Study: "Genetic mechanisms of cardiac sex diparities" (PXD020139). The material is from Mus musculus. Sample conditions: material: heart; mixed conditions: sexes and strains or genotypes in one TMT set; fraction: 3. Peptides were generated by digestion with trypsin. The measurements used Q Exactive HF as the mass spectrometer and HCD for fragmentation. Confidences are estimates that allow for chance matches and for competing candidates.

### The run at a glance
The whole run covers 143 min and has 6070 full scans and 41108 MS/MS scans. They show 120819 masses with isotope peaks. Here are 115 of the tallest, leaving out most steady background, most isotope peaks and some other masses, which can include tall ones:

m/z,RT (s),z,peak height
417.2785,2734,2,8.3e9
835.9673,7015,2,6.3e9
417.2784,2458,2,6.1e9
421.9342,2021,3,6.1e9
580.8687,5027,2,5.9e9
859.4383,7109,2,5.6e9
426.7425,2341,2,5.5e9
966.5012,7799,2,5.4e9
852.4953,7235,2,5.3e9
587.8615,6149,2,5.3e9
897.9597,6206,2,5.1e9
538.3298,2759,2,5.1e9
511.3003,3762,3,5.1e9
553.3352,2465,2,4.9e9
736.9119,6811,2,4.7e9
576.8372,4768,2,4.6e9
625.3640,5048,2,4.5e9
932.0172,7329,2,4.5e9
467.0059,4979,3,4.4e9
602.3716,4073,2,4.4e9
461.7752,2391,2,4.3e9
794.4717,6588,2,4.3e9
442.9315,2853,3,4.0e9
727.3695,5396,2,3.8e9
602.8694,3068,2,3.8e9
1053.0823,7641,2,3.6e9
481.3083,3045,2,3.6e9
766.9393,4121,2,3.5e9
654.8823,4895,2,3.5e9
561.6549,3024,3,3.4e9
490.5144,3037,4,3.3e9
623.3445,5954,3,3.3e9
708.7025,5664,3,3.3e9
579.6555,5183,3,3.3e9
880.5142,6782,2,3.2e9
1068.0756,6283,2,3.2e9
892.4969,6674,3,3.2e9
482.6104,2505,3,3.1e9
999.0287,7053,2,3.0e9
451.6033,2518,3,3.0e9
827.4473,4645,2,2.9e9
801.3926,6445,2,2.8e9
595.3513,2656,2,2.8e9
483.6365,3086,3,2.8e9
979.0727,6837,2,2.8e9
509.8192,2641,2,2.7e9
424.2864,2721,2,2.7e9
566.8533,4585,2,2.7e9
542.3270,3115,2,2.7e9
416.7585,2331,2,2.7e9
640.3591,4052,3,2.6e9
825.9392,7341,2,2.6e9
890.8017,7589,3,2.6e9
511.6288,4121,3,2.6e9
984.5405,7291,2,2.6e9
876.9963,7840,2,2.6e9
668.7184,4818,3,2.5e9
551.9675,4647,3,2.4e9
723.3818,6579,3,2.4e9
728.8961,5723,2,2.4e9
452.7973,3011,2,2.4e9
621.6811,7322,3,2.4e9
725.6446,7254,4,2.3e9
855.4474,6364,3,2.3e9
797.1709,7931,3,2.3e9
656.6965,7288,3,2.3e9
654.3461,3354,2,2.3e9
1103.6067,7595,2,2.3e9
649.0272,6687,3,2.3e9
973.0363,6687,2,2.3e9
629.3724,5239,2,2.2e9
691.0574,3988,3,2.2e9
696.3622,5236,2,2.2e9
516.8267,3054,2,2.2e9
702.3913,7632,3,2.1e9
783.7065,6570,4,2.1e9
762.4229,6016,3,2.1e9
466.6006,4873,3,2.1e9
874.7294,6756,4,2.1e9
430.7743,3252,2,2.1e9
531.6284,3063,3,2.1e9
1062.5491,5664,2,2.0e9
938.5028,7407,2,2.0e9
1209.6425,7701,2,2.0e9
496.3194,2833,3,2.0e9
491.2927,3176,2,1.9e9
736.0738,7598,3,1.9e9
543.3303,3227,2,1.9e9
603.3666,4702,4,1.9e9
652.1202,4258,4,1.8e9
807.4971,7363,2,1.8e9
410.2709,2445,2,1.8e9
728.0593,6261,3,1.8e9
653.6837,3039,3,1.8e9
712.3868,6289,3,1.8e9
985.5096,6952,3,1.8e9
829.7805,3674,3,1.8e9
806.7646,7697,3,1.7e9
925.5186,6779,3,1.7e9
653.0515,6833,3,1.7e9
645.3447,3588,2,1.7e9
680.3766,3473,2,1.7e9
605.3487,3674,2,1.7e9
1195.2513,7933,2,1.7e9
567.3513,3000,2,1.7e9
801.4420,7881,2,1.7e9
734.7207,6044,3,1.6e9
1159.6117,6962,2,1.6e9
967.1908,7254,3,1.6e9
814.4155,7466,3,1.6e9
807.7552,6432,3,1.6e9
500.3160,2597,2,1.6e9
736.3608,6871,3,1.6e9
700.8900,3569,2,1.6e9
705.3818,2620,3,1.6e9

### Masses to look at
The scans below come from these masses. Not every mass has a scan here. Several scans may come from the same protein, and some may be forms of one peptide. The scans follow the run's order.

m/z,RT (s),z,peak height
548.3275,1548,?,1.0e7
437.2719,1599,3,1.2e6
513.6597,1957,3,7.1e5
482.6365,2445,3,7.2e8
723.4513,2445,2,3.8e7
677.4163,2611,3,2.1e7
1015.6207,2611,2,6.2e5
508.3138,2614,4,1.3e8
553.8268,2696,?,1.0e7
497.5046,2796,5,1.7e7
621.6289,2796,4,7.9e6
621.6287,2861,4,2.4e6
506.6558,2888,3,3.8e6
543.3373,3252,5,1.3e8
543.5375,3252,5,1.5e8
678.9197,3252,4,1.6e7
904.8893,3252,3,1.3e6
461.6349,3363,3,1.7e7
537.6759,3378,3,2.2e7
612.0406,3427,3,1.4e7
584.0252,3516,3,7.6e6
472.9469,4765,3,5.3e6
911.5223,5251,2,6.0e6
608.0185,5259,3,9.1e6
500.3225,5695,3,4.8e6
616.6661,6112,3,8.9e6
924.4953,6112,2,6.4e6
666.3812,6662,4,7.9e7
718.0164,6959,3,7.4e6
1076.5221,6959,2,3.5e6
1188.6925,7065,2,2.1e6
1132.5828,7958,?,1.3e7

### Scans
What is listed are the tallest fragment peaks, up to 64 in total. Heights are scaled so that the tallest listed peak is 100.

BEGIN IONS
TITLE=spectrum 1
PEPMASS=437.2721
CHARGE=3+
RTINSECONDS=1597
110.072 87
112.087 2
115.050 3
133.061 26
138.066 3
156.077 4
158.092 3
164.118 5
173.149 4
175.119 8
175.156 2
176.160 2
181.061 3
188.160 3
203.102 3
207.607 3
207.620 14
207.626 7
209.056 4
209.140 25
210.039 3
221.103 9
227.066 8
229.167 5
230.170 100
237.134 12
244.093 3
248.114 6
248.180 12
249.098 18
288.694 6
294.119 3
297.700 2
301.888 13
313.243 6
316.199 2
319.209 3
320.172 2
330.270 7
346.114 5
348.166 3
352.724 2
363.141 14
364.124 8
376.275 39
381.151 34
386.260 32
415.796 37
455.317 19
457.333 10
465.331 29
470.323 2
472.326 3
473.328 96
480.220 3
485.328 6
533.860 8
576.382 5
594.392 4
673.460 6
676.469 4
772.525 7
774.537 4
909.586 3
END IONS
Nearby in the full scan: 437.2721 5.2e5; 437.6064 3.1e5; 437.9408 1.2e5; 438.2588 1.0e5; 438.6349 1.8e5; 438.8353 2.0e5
Peak assignments: intact tag (230.170) | y2 (473.328) | imm. H (110.072) | y1 (376.275) | y3 2+ (415.796) | b3 (381.151) | y4 2+ (465.331) | internal-HV-CO (209.140) | y2-H2O (455.317) | b3-H2O (363.141) | internal-HV (237.134) | internal-VK(+229.16) (457.333) | y5 2+ (533.860) | b3-NH3 (364.124) | b2-NH3 (227.066) | internal-HVK(+229.16) (594.392) | b2 (244.093) | b4 (480.220)
Peptide: DQHVK(+229.16)PK(+229.16) - 99%

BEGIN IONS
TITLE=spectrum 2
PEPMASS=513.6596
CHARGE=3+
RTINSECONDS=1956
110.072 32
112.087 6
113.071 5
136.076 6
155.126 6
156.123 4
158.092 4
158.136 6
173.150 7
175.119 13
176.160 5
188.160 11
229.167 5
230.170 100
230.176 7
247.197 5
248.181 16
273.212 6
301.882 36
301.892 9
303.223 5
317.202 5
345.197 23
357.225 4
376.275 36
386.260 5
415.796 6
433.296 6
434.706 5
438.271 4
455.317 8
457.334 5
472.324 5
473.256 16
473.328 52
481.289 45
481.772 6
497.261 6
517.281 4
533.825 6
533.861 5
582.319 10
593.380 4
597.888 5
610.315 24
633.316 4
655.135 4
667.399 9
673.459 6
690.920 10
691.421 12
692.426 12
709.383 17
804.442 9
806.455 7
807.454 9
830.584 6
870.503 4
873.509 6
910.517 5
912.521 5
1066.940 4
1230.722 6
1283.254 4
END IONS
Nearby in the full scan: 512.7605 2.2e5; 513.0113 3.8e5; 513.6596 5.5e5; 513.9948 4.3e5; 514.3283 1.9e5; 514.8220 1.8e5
Against scan 1, the neutral mass is about 229.16 Da heavier. The peaks in common include scan 1's y1, y2, y3 2+ and y5 2+. Shifted by that mass: scan 1's b2 to 473.256, b3 to 610.315, b4 to 709.383.
Peak assignments: intact tag (230.170) | y2 (473.328) | y1 (376.275) | imm. H (110.072) | b3 (610.315) | b1 (345.197) | b4 (709.383) | b2 (473.256) | a3 (582.319) | y2-H2O (455.317) | b5 2+ (533.825) | y3 2+ (415.796) | y3 (830.584) | a1 (317.202) | y6 2+ (597.888) | y5 2+ (533.861)
Peptide: (+229.16)-DQHVK(+229.16)PK(+229.16) - 99%

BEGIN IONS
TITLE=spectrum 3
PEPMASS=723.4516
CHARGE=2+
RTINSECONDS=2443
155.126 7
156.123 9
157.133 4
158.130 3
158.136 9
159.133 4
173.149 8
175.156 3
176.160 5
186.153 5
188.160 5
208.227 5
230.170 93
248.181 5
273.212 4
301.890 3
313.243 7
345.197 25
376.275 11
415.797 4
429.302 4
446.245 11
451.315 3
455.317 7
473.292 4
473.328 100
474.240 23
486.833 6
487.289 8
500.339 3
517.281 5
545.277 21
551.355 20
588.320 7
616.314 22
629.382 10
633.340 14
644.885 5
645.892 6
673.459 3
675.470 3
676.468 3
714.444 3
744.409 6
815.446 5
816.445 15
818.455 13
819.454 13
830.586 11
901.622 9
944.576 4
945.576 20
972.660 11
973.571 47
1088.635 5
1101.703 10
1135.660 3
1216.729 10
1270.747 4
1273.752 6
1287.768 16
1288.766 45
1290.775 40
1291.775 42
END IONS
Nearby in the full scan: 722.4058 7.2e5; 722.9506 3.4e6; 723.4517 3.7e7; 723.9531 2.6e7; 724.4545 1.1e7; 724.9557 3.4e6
Peak assignments: y2 (473.328) | intact tag (230.170) | b5 (973.571) | b1 (345.197) | b2 (474.240) | b4 (616.314) | b3 (545.277) | y6 2+ (551.355) | a5 (945.576) | y5 (972.660) | a2 (446.245) | y3 (830.586) | y1 (376.275) | y6 (1101.703) | internal-EAAK(+229.16) (629.382) | y4 (901.622) | b5 2+ (487.289) | y2-H2O (455.317) | a4 (588.320) | y5 2+ (486.833) | a3 (517.281) | internal-AK(+229.16) (429.302) | p-H2O 2+ (714.444) | internal-AAK(+229.16) (500.339) | y4 2+ (451.315)
Peptide: (+229.16)-DEAAK(+229.16)PK(+229.16) - 99%

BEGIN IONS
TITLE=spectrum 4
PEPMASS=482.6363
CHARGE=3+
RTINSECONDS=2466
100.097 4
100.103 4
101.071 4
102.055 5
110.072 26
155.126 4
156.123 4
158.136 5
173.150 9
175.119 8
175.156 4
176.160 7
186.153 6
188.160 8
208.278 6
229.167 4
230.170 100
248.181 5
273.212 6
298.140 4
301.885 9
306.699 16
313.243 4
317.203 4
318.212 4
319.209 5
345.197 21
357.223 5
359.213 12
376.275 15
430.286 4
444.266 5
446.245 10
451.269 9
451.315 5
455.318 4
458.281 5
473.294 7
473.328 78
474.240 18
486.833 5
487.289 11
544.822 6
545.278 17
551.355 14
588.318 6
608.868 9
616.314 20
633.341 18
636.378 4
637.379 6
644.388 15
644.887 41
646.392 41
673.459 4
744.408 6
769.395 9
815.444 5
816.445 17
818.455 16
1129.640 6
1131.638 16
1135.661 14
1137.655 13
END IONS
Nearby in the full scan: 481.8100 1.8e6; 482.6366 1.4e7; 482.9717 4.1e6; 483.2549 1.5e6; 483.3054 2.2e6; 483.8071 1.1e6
Same neutral mass as scan 3, in a different charge state and at about the same time. Shared peaks include that scan's b3, b4, b5 2+, y1, y2, y4 2+, y5 2+ and y6 2+.
Peak assignments: intact tag (230.170) | y2 (473.328) | b1 (345.197) | b4 (616.314) | b2 (474.240) | b3 (545.278) | y1 (376.275) | y6 2+ (551.355) | b5 2+ (487.289) | a2 (446.245) | a4 (588.318) | y5 2+ (486.833) | imm. E (102.055) | y4 2+ (451.315) | y2-H2O (455.318) | a1 (317.203)
Peptide: (+229.16)-DEAAK(+229.16)PK(+229.16) - 99%

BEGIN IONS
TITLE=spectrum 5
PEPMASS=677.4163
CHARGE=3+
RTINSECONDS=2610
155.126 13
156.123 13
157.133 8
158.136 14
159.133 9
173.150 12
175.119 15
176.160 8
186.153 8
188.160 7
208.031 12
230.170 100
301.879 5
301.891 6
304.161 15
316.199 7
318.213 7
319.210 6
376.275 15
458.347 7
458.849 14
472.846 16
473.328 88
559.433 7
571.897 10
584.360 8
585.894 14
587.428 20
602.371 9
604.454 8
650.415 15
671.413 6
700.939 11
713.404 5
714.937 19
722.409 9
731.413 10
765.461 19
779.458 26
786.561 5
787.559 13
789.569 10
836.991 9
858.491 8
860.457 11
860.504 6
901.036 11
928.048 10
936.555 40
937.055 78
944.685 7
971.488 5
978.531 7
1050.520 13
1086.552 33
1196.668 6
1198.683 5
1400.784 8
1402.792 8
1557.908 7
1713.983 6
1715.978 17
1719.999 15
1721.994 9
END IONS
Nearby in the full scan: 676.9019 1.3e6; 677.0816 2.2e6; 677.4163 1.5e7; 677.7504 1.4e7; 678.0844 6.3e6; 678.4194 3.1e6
Peak assignments: intact tag (230.170) | y2 (473.328) | y7 (1086.552) | b7 2+ (779.458) | b1 (587.428) | b6 2+ (714.937) | b2 2+ (472.846) | b5 2+ (650.415) | y1 (376.275) | b4 2+ (585.894) | y5 (860.457) | y4 (731.413) | y3 (602.371) | y8 2+ (722.409) | y3-H2O (584.360) | a1 (559.433) | b7 (1557.908) | b2 (944.685) | p-H2O 3+ (671.413) | y4-H2O (713.404) | y6-H2O (971.488)
Peptide: (+229.16)-K(+229.16)K(+229.16)PEEEEPK(+229.16) - 99%

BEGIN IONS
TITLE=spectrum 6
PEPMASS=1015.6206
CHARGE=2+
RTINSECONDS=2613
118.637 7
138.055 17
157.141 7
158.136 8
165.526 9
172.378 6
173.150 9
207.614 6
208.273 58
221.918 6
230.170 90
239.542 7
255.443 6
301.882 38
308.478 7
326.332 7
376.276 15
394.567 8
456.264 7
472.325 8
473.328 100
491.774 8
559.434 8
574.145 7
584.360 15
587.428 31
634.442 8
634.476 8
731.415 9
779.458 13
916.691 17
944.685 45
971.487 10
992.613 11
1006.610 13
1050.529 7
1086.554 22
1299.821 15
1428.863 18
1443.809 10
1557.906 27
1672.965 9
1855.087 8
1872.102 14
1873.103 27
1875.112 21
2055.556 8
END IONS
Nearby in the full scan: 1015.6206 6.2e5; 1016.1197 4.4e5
Same neutral mass as scan 5, in a different charge state and at about the same time. Shared peaks include scan 5's b1, b2, b7, b7 2+, y1, y2, y4 and y7.
Peak assignments: y2 (473.328) | intact tag (230.170) | b2 (944.685) | b1 (587.428) | b7 (1557.906) | y7 (1086.554) | b6 (1428.863) | a2 (916.691) | b5 (1299.821) | y1 (376.276) | y3-H2O (584.360) | b7 2+ (779.458) | p-H2O 2+ (1006.610) | y8 (1443.809) | y6-H2O (971.487) | y4 (731.415) | a1 (559.434)
Peptide: (+229.16)-K(+229.16)K(+229.16)PEEEEPK(+229.16) - 99%

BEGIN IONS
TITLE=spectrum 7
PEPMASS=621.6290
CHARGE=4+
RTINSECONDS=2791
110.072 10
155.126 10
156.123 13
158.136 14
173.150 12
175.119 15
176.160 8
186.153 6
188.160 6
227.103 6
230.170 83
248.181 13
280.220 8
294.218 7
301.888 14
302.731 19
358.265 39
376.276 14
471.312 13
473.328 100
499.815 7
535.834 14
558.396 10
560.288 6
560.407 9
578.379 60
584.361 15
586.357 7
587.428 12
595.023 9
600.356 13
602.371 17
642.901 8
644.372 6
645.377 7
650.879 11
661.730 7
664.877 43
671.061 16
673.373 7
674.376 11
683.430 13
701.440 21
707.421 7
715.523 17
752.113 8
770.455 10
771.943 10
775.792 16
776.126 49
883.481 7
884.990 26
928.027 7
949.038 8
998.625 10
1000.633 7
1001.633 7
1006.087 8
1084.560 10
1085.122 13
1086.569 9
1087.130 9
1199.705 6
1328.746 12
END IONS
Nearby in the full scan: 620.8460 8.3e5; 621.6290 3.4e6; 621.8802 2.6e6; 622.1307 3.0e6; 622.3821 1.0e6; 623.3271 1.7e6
Compared with scan 5, the neutral mass is about 453.26 Da heavier. The peaks in common include scan 5's y1, y2 and y3. Shifted by that mass, divided by the ion's charge: that scan's b7 2+ to 1006.087 (b11 2+ here).
Peak assignments: y2 (473.328) | intact tag (230.170) | y6 2+ (578.379) | b7 2+ (664.877) | b2 2+ (358.265) | y11 2+ (884.990) | y4 (701.440) | b2 (715.523) | y3 (602.371) | b11 3+ (671.061) | y3-H2O (584.361) | y1 (376.276) | b5 2+ (535.834) | y4-H2O (683.430) | b6 2+ (600.356) | b4 2+ (471.312) | b7 (1328.746) | y9 2+ (771.943) | b9 3+ (595.023) | y7 2+ (642.901) | b11 2+ (1006.087) | y8 2+ (707.421) | internal-PE (227.103) | b6 (1199.705)
Peptide: K(+229.16)K(+229.16)PEEEEPK(+229.16)VEPK(+229.16) - 85% or (+229.16)-KK(+229.16)PEEEEPK(+229.16)VEPK(+229.16) - 10%

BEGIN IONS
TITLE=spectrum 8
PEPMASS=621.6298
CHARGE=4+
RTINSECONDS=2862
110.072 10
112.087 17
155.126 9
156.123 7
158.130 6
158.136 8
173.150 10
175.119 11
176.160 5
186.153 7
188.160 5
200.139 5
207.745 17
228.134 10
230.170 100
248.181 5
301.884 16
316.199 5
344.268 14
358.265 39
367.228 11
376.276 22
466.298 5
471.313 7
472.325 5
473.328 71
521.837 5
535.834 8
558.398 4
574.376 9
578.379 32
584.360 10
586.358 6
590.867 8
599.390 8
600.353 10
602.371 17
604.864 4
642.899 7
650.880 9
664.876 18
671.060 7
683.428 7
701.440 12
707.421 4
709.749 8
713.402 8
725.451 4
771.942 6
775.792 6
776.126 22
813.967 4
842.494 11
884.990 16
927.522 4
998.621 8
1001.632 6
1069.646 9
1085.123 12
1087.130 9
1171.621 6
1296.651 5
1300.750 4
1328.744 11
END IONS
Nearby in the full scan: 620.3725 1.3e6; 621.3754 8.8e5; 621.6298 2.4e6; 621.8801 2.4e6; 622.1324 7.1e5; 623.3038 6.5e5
Same precursor as scan 7. Shared peaks include scan 7's y2, y3, y4, y6 2+, y7 2+, y8 2+, y9 2+ and y11 2+.
Peak assignments: intact tag (230.170) | y2 (473.328) | b2 2+ (358.265) | y6 2+ (578.379) | y1 (376.276) | b7 2+ (664.876) | y3 (602.371) | y11 2+ (884.990) | y4 (701.440) | b7 (1328.744) | b6 2+ (600.353) | y3-H2O (584.360) | b5 2+ (535.834) | b8 2+ (713.402) | b4 2+ (471.313) | b11 3+ (671.060) | y7 2+ (642.899) | y4-H2O (683.428) | y9 2+ (771.942) | a7 (1300.750) | y8 2+ (707.421)
Peptide: K(+229.16)K(+229.16)PEEEEPK(+229.16)VEPK(+229.16) - 65% or (+229.16)-KK(+229.16)PEEEEPK(+229.16)VEPK(+229.16) - 35%

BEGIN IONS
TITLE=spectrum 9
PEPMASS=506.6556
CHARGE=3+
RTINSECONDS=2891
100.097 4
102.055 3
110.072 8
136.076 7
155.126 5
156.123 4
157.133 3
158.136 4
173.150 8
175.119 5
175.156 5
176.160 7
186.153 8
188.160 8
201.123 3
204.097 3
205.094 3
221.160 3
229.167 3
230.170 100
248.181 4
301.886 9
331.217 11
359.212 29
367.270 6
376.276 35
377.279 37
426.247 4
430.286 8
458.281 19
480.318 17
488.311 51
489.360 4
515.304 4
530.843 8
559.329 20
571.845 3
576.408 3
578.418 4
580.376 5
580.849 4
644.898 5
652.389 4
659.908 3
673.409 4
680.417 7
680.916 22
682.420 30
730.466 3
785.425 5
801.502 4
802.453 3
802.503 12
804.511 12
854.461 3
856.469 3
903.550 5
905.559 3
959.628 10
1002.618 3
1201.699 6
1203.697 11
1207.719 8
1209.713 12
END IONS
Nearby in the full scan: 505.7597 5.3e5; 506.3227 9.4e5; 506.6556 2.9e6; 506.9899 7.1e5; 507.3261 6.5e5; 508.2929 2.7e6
Peak assignments: intact tag (230.170) | y1 (376.276) | b1 (359.212) | b3 (559.329) | b2 (458.281) | y4 2+ (480.318) | a1 (331.217) | y4 (959.628) | y5 2+ (530.843) | a2 (430.286) | y2 2+ (367.270) | y6 2+ (580.376) | b5 (785.425) | imm. E (102.055) | b6 2+ (571.845)
Peptide: (+229.16)-EVTPEK(+229.16)K(+229.16) - 98%

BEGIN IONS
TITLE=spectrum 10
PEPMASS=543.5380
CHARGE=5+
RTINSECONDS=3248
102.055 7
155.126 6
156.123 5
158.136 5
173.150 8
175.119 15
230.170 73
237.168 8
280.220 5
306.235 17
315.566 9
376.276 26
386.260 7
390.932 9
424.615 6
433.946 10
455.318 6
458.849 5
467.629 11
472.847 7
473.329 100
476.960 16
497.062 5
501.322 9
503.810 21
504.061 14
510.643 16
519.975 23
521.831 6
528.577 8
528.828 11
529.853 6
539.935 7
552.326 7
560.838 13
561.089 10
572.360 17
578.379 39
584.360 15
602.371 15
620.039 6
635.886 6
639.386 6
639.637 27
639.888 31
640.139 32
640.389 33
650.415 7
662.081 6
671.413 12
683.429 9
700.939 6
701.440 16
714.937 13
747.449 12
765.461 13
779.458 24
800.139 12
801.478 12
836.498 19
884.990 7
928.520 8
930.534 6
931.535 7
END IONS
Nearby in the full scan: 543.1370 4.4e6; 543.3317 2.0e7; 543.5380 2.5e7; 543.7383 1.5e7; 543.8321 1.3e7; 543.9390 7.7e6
Peak assignments: y2 (473.329) | intact tag (230.170) | y6 2+ (578.379) | y1 (376.276) | b7 2+ (779.458) | b7 3+ (519.975) | b6 3+ (476.960) | y4 (701.440) | y3-H2O (584.360) | y3 (602.371) | b6 2+ (714.937) | b9 3+ (671.413) | b11 3+ (747.449) | b5 3+ (433.946) | y4-H2O (683.429) | b4 3+ (390.932) | b2 3+ (315.566) | y2 2+ (237.168) | p-NH3 5+ (539.935) | b5 2+ (650.415) | b2 2+ (472.847) | y11 2+ (884.990) | b8 3+ (552.326) | imm. E (102.055) | y2-H2O (455.318) | y5 2+ (529.853)
Peptide: (+229.16)-K(+229.16)K(+229.16)PEEEEPK(+229.16)VEPK(+229.16) isolated at M+1 - 99%

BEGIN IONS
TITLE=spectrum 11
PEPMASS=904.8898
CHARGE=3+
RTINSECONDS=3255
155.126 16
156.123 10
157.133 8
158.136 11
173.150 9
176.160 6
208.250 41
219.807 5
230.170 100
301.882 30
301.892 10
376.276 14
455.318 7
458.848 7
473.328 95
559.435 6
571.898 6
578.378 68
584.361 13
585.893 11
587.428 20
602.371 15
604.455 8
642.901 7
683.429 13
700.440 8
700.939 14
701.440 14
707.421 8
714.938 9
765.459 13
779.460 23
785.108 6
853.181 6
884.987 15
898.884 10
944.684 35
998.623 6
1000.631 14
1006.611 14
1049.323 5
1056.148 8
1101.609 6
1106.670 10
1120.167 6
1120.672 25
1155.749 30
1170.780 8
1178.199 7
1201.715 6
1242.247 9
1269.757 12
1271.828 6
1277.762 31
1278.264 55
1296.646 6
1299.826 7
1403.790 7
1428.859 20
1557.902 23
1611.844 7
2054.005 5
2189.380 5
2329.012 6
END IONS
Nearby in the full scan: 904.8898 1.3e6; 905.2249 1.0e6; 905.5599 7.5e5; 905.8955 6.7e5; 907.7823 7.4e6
Relative to scan 7, this peptide measures about 229.16 Da heavier. Shared peaks include that scan's y1, y2, y3, y4, y6 2+, y7 2+, y8 2+ and y11 2+. Shifted by that mass, divided by the ion's charge: scan 7's b2 to 944.684, b4 2+ to 585.893, b6 to 1428.859, b6 2+ to 714.938, b7 to 1557.902.
Peak assignments: intact tag (230.170) | y2 (473.328) | y6 2+ (578.378) | b2 (944.684) | y6 (1155.749) | b11 2+ (1120.672) | b7 (1557.902) | b7 2+ (779.460) | b1 (587.428) | b6 (1428.859) | y11 2+ (884.987) | y3 (602.371) | y1 (376.276) | y4 (701.440) | b9 2+ (1006.611) | y3-H2O (584.361) | y4-H2O (683.429) | b4 2+ (585.893) | p-H2O 3+ (898.884) | b6 2+ (714.938) | b10 2+ (1056.148) | b4 (1170.780) | y8 2+ (707.421) | b5 (1299.826) | y7 2+ (642.901) | y2-H2O (455.318) | a1 (559.435) | a5 (1271.828)
Peptide: (+229.16)-K(+229.16)K(+229.16)PEEEEPK(+229.16)VEPK(+229.16) - 99%

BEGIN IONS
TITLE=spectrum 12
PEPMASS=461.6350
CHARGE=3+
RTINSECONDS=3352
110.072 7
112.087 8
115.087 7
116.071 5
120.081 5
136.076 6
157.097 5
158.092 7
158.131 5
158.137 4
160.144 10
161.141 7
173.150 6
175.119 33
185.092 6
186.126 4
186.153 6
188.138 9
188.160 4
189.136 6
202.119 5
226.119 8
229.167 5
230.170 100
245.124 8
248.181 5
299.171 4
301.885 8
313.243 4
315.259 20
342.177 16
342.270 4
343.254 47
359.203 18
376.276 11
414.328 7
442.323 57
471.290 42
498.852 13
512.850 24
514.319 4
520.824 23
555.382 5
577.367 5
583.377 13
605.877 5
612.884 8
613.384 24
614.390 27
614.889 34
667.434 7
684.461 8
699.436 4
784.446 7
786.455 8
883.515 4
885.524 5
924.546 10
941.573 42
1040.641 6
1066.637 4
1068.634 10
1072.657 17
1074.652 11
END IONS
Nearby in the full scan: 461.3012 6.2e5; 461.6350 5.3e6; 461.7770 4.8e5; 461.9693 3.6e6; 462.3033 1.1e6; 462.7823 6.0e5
Peak assignments: intact tag (230.170) | b2 (442.323) | b1 (343.254) | y6 (941.573) | y6 2+ (471.290) | y1 (175.119) | b5 2+ (512.850) | y7 2+ (520.824) | a1 (315.259) | y3 (359.203) | y3-NH3 (342.177) | internal-PQK(+229.16) (583.377) | y6-NH3 (924.546) | imm. R-NH3 (112.087) | y2-NH3 (245.124) | internal-PQ (226.119) | a2 (414.328) | y1-NH3 (158.092) | b4 (667.434) | y7 (1040.641) | internal-PS (185.092) | internal-PS-CO (157.097) | y4-NH3 (699.436)
Peptide: (+229.16)-IVPQK(+229.16)PSR - 99%

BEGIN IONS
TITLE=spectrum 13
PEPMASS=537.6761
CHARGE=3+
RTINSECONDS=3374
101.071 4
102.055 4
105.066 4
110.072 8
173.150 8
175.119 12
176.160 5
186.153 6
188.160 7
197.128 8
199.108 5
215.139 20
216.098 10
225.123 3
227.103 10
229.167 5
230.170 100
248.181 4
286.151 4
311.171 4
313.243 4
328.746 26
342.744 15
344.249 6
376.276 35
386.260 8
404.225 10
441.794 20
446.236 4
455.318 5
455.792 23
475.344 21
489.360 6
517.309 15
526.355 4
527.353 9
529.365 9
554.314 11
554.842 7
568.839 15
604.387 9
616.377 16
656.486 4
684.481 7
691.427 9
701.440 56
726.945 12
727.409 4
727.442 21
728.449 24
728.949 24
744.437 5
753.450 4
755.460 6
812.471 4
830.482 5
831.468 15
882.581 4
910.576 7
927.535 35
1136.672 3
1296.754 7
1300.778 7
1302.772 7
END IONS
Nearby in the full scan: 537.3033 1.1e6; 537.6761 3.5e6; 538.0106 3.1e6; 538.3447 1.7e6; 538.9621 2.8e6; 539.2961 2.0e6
Peak assignments: intact tag (230.170) | y4 (701.440) | y6 (927.535) | y1 (376.276) | b4 2+ (455.792) | y2 (475.344) | b6 2+ (568.839) | b2 2+ (342.744) | y3 (604.387) | b4 (910.576) | b2 (684.481) | y5 (830.482) | a4 (882.581) | imm. E (102.055) | a2 (656.486) | y5-H2O (812.471) | b6 (1136.672)
Peptide: (+229.16)-PK(+229.16)PEPEVK(+229.16) - 99%

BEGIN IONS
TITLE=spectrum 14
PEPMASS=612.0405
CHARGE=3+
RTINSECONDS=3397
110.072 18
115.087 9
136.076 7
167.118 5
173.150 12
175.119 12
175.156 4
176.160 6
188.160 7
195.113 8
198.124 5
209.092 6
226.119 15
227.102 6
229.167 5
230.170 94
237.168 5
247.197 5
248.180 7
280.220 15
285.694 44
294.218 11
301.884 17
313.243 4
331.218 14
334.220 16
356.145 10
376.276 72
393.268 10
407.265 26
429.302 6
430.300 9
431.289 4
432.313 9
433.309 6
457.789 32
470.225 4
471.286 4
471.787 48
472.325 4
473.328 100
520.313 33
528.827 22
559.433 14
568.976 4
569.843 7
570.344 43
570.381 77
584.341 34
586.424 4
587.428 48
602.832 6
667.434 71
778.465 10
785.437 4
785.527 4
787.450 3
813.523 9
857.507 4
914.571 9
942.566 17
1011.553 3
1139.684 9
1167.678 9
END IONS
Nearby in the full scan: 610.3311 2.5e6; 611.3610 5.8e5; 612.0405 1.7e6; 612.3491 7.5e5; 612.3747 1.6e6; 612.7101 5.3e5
Peak assignments: y2 (473.328) | intact tag (230.170) | y3 (570.381) | y1 (376.276) | y4 (667.434) | b1 (587.428) | b4 2+ (471.787) | y3 2+ (285.694) | b6 2+ (584.341) | b5 2+ (520.313) | b3 2+ (407.265) | b4 (942.566) | y4 2+ (334.220) | internal-PQ (226.119) | a1 (559.433) | b1 2+ (294.218) | internal-PEE (356.145) | y5-NH3 (778.465) | b3 (813.523) | b6 (1167.678) | a4 (914.571) | a6 (1139.684) | internal-PP (195.113) | internal-PE (227.102) | internal-PE-H2O (209.092) | internal-PQ-CO (198.124) | internal-PP-CO (167.118) | y2 2+ (237.168) | a3 (785.527)
Peptide: (+229.16)-K(+229.16)PEEPQPPPK(+229.16) - 99%

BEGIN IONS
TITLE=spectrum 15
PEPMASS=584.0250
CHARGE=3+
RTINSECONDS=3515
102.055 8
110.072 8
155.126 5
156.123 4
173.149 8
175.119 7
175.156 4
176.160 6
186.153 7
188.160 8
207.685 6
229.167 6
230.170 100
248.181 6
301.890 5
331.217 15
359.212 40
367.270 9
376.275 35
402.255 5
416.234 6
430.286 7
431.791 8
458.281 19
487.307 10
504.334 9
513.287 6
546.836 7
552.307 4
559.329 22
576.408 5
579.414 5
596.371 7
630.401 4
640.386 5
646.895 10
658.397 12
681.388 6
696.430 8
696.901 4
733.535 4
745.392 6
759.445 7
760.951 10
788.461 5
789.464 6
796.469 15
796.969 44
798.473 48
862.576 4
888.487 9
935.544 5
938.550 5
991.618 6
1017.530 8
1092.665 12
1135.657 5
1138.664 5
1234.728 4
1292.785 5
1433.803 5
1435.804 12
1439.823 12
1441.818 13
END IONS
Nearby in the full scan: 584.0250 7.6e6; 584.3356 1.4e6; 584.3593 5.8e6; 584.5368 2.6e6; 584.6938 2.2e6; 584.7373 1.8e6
Peak assignments: intact tag (230.170) | b1 (359.212) | y1 (376.275) | b3 (559.329) | b2 (458.281) | a1 (331.217) | b4 (658.397) | y5 (1092.665) | y7 2+ (646.895) | y4-H2O 2+ (487.307) | y2 2+ (367.270) | b6 (888.487) | y3 2+ (431.791) | imm. E (102.055) | b7 (1017.530) | y8 2+ (696.430) | b5 (759.445) | y5 2+ (546.836) | a2 (430.286) | y6 2+ (596.371) | y4 (991.618) | b4-H2O (640.386) | y7 (1292.785) | y2 (733.535) | y3 (862.576) | a4 (630.401)
Peptide: (+229.16)-EVTVTEEK(+229.16)K(+229.16) - 99%

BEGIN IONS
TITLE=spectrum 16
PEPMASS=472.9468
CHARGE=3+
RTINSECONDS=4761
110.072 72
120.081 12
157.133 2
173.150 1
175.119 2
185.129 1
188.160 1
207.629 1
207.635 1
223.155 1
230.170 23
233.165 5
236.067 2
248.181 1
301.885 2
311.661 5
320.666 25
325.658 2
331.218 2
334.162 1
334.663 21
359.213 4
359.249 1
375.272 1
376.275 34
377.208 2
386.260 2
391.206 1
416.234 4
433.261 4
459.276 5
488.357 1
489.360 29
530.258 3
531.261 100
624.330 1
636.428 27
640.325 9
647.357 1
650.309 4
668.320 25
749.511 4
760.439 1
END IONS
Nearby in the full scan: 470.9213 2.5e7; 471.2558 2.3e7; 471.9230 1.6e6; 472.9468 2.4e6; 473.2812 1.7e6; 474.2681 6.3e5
Peak assignments: b3 (531.261) | imm. H (110.072) | y1 (376.275) | y2 (489.360) | y3 (636.428) | b4 (668.320) | intact tag (230.170) | b4 2+ (334.663) | imm. F (120.081) | a4 (640.325) | b2 (416.234) | y4 (749.511) | b1 (359.213) | b4-H2O (650.309) | b4-H2O 2+ (325.658) | a1 (331.218) | b5 2+ (391.206) | y1-NH3 (359.249)
Peptide: (+229.16)-EGN(+0.98)HLFLK(+229.16) - 99%

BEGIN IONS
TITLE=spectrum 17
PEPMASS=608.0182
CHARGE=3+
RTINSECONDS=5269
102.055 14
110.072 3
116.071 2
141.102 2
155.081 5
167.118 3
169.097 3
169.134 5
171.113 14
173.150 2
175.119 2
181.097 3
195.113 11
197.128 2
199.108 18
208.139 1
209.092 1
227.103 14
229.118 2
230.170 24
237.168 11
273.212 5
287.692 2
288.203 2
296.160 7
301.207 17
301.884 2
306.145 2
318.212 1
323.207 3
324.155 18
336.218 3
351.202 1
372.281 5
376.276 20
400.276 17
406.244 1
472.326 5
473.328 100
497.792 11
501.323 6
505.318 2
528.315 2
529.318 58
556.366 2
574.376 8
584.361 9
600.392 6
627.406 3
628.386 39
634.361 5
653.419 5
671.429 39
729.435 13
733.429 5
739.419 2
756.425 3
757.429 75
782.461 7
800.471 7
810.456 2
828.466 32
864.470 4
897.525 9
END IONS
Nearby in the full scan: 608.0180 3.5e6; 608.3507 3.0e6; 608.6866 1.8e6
Peak assignments: y2 (473.328) | b5 (757.429) | b3 (529.318) | b4 (628.386) | y4 (671.429) | b6 (828.466) | intact tag (230.170) | y1 (376.276) | internal-PT (199.108) | internal-PPE (324.155) | b1 (301.207) | b2 (400.276) | internal-PE (227.103) | internal-PT-CO (171.113) | imm. E (102.055) | a5 (729.435) | internal-PP (195.113) | y7 2+ (497.792) | y2 2+ (237.168) | y6 (897.525) | y3 (574.376) | y5 (800.471) | internal-PTP (296.160) | y5-H2O (782.461) | a3 (501.323) | a4 (600.392) | a1 (273.212) | a2 (372.281) | y4-H2O (653.419) | y4 2+ (336.218) | internal-PP-CO (167.118) | internal-PT-H2O (181.097) | internal-AP (169.097) | y3-H2O (556.366) | internal-VE (229.118) | internal-PPE-H2O (306.145) | b6-H2O (810.456) | internal-AP-CO (141.102) | b5-H2O (739.419) | y3 2+ (287.692) | internal-PE-H2O (209.092)
Peptide: (+229.16)-AVEVEAPPEPTPK(+229.16) - 99%

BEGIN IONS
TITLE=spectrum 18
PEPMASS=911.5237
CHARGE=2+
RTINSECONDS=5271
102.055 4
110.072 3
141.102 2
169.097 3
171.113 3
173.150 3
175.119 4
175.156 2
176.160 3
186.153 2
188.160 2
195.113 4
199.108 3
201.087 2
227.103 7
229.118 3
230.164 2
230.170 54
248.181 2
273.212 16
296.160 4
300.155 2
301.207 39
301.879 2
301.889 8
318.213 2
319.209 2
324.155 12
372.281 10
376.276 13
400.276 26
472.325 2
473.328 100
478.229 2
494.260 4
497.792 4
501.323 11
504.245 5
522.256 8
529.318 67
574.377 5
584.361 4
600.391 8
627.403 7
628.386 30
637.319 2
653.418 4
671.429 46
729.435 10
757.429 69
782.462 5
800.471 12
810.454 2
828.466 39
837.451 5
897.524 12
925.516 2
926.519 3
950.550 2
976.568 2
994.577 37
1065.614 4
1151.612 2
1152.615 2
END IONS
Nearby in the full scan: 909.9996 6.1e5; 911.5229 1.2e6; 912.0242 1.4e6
Same neutral mass as scan 17, at another charge and at about the same time. The peaks in common include scan 17's b6, y1, y2, y3, y4, y5, y6 and y7 2+.
Peak assignments: y2 (473.328) | b5 (757.429) | b3 (529.318) | intact tag (230.170) | y4 (671.429) | b6 (828.466) | b1 (301.207) | y7 (994.577) | b4 (628.386) | b2 (400.276) | a1 (273.212) | y1 (376.276) | internal-PPE (324.155) | y6 (897.524) | y5 (800.471) | a3 (501.323) | a5 (729.435) | a2 (372.281) | internal-PPEPT (522.256) | a4 (600.391) | internal-PE (227.103) | y5-H2O (782.462) | y3 (574.377) | y7 2+ (497.792) | y4-H2O (653.418) | internal-PTP (296.160) | y8 (1065.614) | internal-PP (195.113) | imm. E (102.055) | internal-PT-CO (171.113) | internal-AP (169.097) | internal-PT (199.108) | internal-VE (229.118) | internal-EA (201.087) | b9 iso1 (1152.615) | b7 (925.516) | internal-VEA (300.155) | b9 (1151.612) | b6-H2O (810.454) | y7-H2O (976.568) | internal-AP-CO (141.102)
Peptide: (+229.16)-AVEVEAPPEPTPK(+229.16) - 99%

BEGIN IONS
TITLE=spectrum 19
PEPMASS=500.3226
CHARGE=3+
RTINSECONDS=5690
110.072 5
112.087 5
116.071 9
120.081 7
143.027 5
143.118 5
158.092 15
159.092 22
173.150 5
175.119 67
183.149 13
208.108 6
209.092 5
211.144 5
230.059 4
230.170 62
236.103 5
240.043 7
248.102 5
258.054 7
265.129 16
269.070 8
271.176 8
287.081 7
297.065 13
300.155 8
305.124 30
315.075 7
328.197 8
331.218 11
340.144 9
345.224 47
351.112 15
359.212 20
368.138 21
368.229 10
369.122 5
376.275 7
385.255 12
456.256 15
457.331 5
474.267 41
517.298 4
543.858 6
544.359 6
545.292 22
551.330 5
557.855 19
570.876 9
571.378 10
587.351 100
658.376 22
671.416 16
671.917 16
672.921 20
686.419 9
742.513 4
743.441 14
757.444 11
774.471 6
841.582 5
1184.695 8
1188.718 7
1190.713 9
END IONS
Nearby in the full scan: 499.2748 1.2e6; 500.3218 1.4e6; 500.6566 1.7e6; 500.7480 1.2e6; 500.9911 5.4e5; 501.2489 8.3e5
Peak assignments: y1 (175.119) | intact tag (230.170) | imm. W (159.092) | b2 (545.292) | b3 (658.376) | b1 (359.212) | b5 2+ (557.855) | y1-NH3 (158.092) | y3 (385.255) | a1 (331.218) | b4 (757.444) | y3-NH3 (368.229) | y7 2+ iso1 (571.378) | y7 2+ (570.876) | y2-NH3 (271.176) | imm. R-NH3 (112.087) | y5 (841.582) | y4 (742.513) | a2 (517.298)
Peptide: (+229.16)-EWLVK(+229.16)PIR - 99%

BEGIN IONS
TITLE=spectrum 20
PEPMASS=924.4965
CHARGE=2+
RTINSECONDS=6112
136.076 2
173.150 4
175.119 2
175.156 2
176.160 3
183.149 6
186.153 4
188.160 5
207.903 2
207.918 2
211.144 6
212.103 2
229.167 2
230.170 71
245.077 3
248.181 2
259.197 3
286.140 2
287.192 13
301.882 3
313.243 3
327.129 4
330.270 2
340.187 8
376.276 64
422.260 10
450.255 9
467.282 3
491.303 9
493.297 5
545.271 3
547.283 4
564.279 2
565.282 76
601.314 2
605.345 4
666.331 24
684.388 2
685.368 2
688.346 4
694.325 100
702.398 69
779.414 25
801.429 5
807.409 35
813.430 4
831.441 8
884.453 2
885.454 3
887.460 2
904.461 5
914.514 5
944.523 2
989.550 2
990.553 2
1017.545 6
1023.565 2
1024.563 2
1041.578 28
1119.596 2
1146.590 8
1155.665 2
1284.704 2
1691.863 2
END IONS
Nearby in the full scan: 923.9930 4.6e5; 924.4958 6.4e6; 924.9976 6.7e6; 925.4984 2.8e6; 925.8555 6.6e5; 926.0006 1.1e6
Peak assignments: b4 (694.325) | b3 (565.282) | intact tag (230.170) | y4 (702.398) | y1 (376.276) | b5 (807.409) | y7 (1041.578) | a5 (779.414) | a4 (666.331) | b1 (287.192) | a2 (422.260) | b2 (450.255) | y2 (491.303) | b8 (1146.590) | y5 (831.441) | internal-EIP (340.187) | internal-IP (211.144) | b7 (1017.545) | internal-IP-CO (183.149) | b6 (904.461) | y5-H2O (813.430) | y3 (605.345) | internal-PND (327.129) | a1 (259.197) | internal-DE (245.077) | y6 (944.523) | a7 iso1 (990.553) | a7 (989.550) | y4-NH3 (685.368) | y7-H2O iso1 (1024.563) | imm. Y (136.076) | y7-H2O (1023.565) | y4-H2O (684.388) | internal-PN (212.103)
Peptide: (+229.16)-GYDEIPLEPNDK(+229.16) - 99%

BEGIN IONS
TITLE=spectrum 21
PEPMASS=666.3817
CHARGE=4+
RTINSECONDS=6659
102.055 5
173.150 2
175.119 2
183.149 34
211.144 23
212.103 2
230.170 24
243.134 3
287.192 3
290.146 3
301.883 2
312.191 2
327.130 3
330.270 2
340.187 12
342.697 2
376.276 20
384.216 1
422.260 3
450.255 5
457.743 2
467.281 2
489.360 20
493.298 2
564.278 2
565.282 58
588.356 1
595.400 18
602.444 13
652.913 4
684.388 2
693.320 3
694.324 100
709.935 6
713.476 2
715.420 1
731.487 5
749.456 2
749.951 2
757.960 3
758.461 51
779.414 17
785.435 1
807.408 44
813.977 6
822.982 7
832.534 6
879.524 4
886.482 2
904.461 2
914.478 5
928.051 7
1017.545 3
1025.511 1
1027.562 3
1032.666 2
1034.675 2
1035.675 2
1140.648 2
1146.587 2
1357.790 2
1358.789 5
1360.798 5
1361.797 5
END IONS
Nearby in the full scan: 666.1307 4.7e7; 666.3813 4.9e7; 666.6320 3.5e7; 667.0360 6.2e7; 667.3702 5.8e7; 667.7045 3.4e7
Peak assignments: b4 (694.324) | b3 (565.282) | y9 2+ (758.461) | b5 (807.408) | internal-IP-CO (183.149) | intact tag (230.170) | internal-IP (211.144) | y2 (489.360) | y1 (376.276) | y6 2+ (595.400) | a5 (779.414) | y3 (602.444) | internal-EIP (340.187) | y10 2+ (822.982) | y12 2+ (928.051) | y8 2+ (709.935) | y5 (832.534) | y10-H2O 2+ (813.977) | internal-PNDK(+229.16)TE (914.478) | b2 (450.255) | y4 (731.487) | imm. E (102.055) | y11 2+ (879.524) | y7 2+ (652.913) | b1 (287.192) | b7 (1017.545) | a2 (422.260) | internal-EI (243.134) | internal-PND (327.130) | internal-PNDK(+229.16) (684.388) | internal-PN (212.103) | y9-NH3 2+ (749.951) | b6 (904.461) | y9-H2O 2+ (749.456) | y4-H2O (713.476) | b8 (1146.587) | internal-PNDK(+229.16)T (785.435) | internal-K(+229.16)TE (588.356)
Peptide: (+229.16)-GYDEIPLEPNDK(+229.16)TEILK(+229.16) isolated at M+1 - 99%

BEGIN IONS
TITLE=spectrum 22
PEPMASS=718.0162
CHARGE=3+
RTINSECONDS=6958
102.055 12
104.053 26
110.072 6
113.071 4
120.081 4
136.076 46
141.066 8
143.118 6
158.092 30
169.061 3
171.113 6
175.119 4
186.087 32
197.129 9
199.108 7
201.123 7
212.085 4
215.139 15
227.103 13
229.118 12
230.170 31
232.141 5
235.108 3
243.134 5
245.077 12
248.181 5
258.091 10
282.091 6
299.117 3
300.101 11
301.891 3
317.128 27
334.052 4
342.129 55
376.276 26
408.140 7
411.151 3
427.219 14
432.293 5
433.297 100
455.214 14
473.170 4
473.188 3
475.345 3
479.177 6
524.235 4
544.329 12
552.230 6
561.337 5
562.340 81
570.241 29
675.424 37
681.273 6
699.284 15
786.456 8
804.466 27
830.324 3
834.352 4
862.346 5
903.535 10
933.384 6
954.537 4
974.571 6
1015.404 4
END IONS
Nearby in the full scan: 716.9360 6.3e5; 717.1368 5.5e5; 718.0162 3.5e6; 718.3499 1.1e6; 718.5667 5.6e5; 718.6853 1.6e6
Peak assignments: y2 (433.297) | y3 (562.340) | internal-PED (342.129) | imm. Y (136.076) | y4 (675.424) | b2 (186.087) | intact tag (230.170) | a2 (158.092) | internal-PEDID (570.241) | y5 (804.466) | b3 (317.128) | imm. M (104.053) | y1 (376.276) | internal-EI-CO (215.139) | internal-PEDIDE (699.284) | internal-PEDI (455.214) | internal-PE (227.103) | imm. E (102.055) | y3-H2O (544.329) | internal-ED (245.077) | internal-DI (229.118) | b3-NH3 (300.101) | y6 (903.535) | y5-H2O (786.456) | internal-DEY (408.140) | internal-DI-CO (201.123) | internal-PE-CO (199.108) | internal-DEYA (479.177) | internal-AV-CO (143.118) | y7 (974.571) | internal-AV (171.113) | internal-EI (243.134) | b9 (1015.404) | internal-MPED (473.170) | b2-NH3 (169.061) | internal-EDID (473.188) | internal-YA (235.108) | b3-H2O (299.117)
Peptide: NAMPEDIDEYAVEIEGK(+229.16) - 99%

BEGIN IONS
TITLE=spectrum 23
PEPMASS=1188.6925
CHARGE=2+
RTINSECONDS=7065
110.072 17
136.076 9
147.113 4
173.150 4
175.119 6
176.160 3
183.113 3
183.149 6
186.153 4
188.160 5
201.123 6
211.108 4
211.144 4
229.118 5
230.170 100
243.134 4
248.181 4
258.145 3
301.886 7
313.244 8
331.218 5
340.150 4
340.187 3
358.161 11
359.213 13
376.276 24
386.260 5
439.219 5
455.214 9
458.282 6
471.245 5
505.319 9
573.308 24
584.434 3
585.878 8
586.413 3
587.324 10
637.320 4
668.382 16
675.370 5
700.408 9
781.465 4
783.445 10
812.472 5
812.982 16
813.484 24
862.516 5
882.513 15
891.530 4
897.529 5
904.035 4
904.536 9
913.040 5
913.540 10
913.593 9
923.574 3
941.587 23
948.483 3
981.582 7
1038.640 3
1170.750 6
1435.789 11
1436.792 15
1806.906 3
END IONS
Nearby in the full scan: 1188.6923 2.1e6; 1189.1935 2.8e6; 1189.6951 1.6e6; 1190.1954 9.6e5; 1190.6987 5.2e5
Peak assignments: intact tag (230.170) | y1 (376.276) | b6 (941.587) | y3 (668.382) | y5 (882.513) | y10 iso1 (1436.792) | y10 (1435.789) | b3 (358.161) | y2 (505.319) | internal-PIED (455.214) | a6 (913.593) | imm. Y (136.076) | y6 (981.582) | a2 (201.123) | b2 (229.118) | b4 (471.245) | y4 (781.465) | b2-H2O (211.108) | b3-H2O (340.150) | b7 (1038.640) | internal-LLK(+229.16) (584.434) | internal-PIE (340.187) | b6-H2O (923.574)
Peptide: EVELLK(+229.16)PIEDVTIYEK(+229.16) - 99%

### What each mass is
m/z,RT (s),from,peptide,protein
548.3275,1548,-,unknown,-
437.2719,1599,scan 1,DQHVK(+229.16)PK(+229.16),Ttn
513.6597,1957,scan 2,(+229.16)-DQHVK(+229.16)PK(+229.16),Ttn
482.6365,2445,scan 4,(+229.16)-DEAAK(+229.16)PK(+229.16),Ttn
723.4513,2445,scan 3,(+229.16)-DEAAK(+229.16)PK(+229.16),Ttn
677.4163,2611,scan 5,(+229.16)-K(+229.16)K(+229.16)PEEEEPK(+229.16),Ttn
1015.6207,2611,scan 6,(+229.16)-K(+229.16)K(+229.16)PEEEEPK(+229.16),Ttn
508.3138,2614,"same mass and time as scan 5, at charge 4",(+229.16)-K(+229.16)K(+229.16)PEEEEPK(+229.16),Ttn
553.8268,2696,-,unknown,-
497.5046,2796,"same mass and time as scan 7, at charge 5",K(+229.16)K(+229.16)PEEEEPK(+229.16)VEPK(+229.16) (site uncertain),Ttn
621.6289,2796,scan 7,K(+229.16)K(+229.16)PEEEEPK(+229.16)VEPK(+229.16) (site uncertain),Ttn
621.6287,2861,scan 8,K(+229.16)K(+229.16)PEEEEPK(+229.16)VEPK(+229.16) (site uncertain),Ttn
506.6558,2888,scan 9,(+229.16)-EVTPEK(+229.16)K(+229.16),Ttn
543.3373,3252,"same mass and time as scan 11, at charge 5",(+229.16)-K(+229.16)K(+229.16)PEEEEPK(+229.16)VEPK(+229.16),Ttn
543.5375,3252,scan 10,(+229.16)-K(+229.16)K(+229.16)PEEEEPK(+229.16)VEPK(+229.16) isolated at M+1,Ttn
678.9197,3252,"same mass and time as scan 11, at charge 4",(+229.16)-K(+229.16)K(+229.16)PEEEEPK(+229.16)VEPK(+229.16),Ttn
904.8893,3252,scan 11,(+229.16)-K(+229.16)K(+229.16)PEEEEPK(+229.16)VEPK(+229.16),Ttn
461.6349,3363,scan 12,(+229.16)-IVPQK(+229.16)PSR,Ttn
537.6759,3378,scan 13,(+229.16)-PK(+229.16)PEPEVK(+229.16),Ttn
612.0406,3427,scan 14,(+229.16)-K(+229.16)PEEPQPPPK(+229.16),Ttn
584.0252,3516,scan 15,(+229.16)-EVTVTEEK(+229.16)K(+229.16),Ttn
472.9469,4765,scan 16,(+229.16)-EGN(+0.98)HLFLK(+229.16),Ttn
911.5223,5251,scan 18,(+229.16)-AVEVEAPPEPTPK(+229.16),Ttn
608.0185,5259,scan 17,(+229.16)-AVEVEAPPEPTPK(+229.16),Ttn
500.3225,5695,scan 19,(+229.16)-EWLVK(+229.16)PIR,Ttn
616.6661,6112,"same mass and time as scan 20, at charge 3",(+229.16)-GYDEIPLEPNDK(+229.16),Ttn
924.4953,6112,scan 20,(+229.16)-GYDEIPLEPNDK(+229.16),Ttn
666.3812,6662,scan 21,(+229.16)-GYDEIPLEPNDK(+229.16)TEILK(+229.16) isolated at M+1,Ttn
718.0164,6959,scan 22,NAMPEDIDEYAVEIEGK(+229.16),Ttn
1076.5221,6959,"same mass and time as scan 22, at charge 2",NAMPEDIDEYAVEIEGK(+229.16),Ttn
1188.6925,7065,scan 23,EVELLK(+229.16)PIEDVTIYEK(+229.16),Ttn
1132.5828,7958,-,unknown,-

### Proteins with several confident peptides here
- Scans 1, 2, 3, 4, 5, 6, 7, 8, 9, 10, 11, 12, 13, 14, 15, 16, 17, 18, 19, 20, 21, 22 and 23: 16 peptides of Titin (Ttn, A2ASS6). These scans cover residues 10099-10106, 10592-10600, 11878-11884, 12746-12758, 12765-12787, 12813-12820, 12853-12859, 13095-13109, 13130-13154, 13157-13173 and 13185-13200 of its 35213 residues.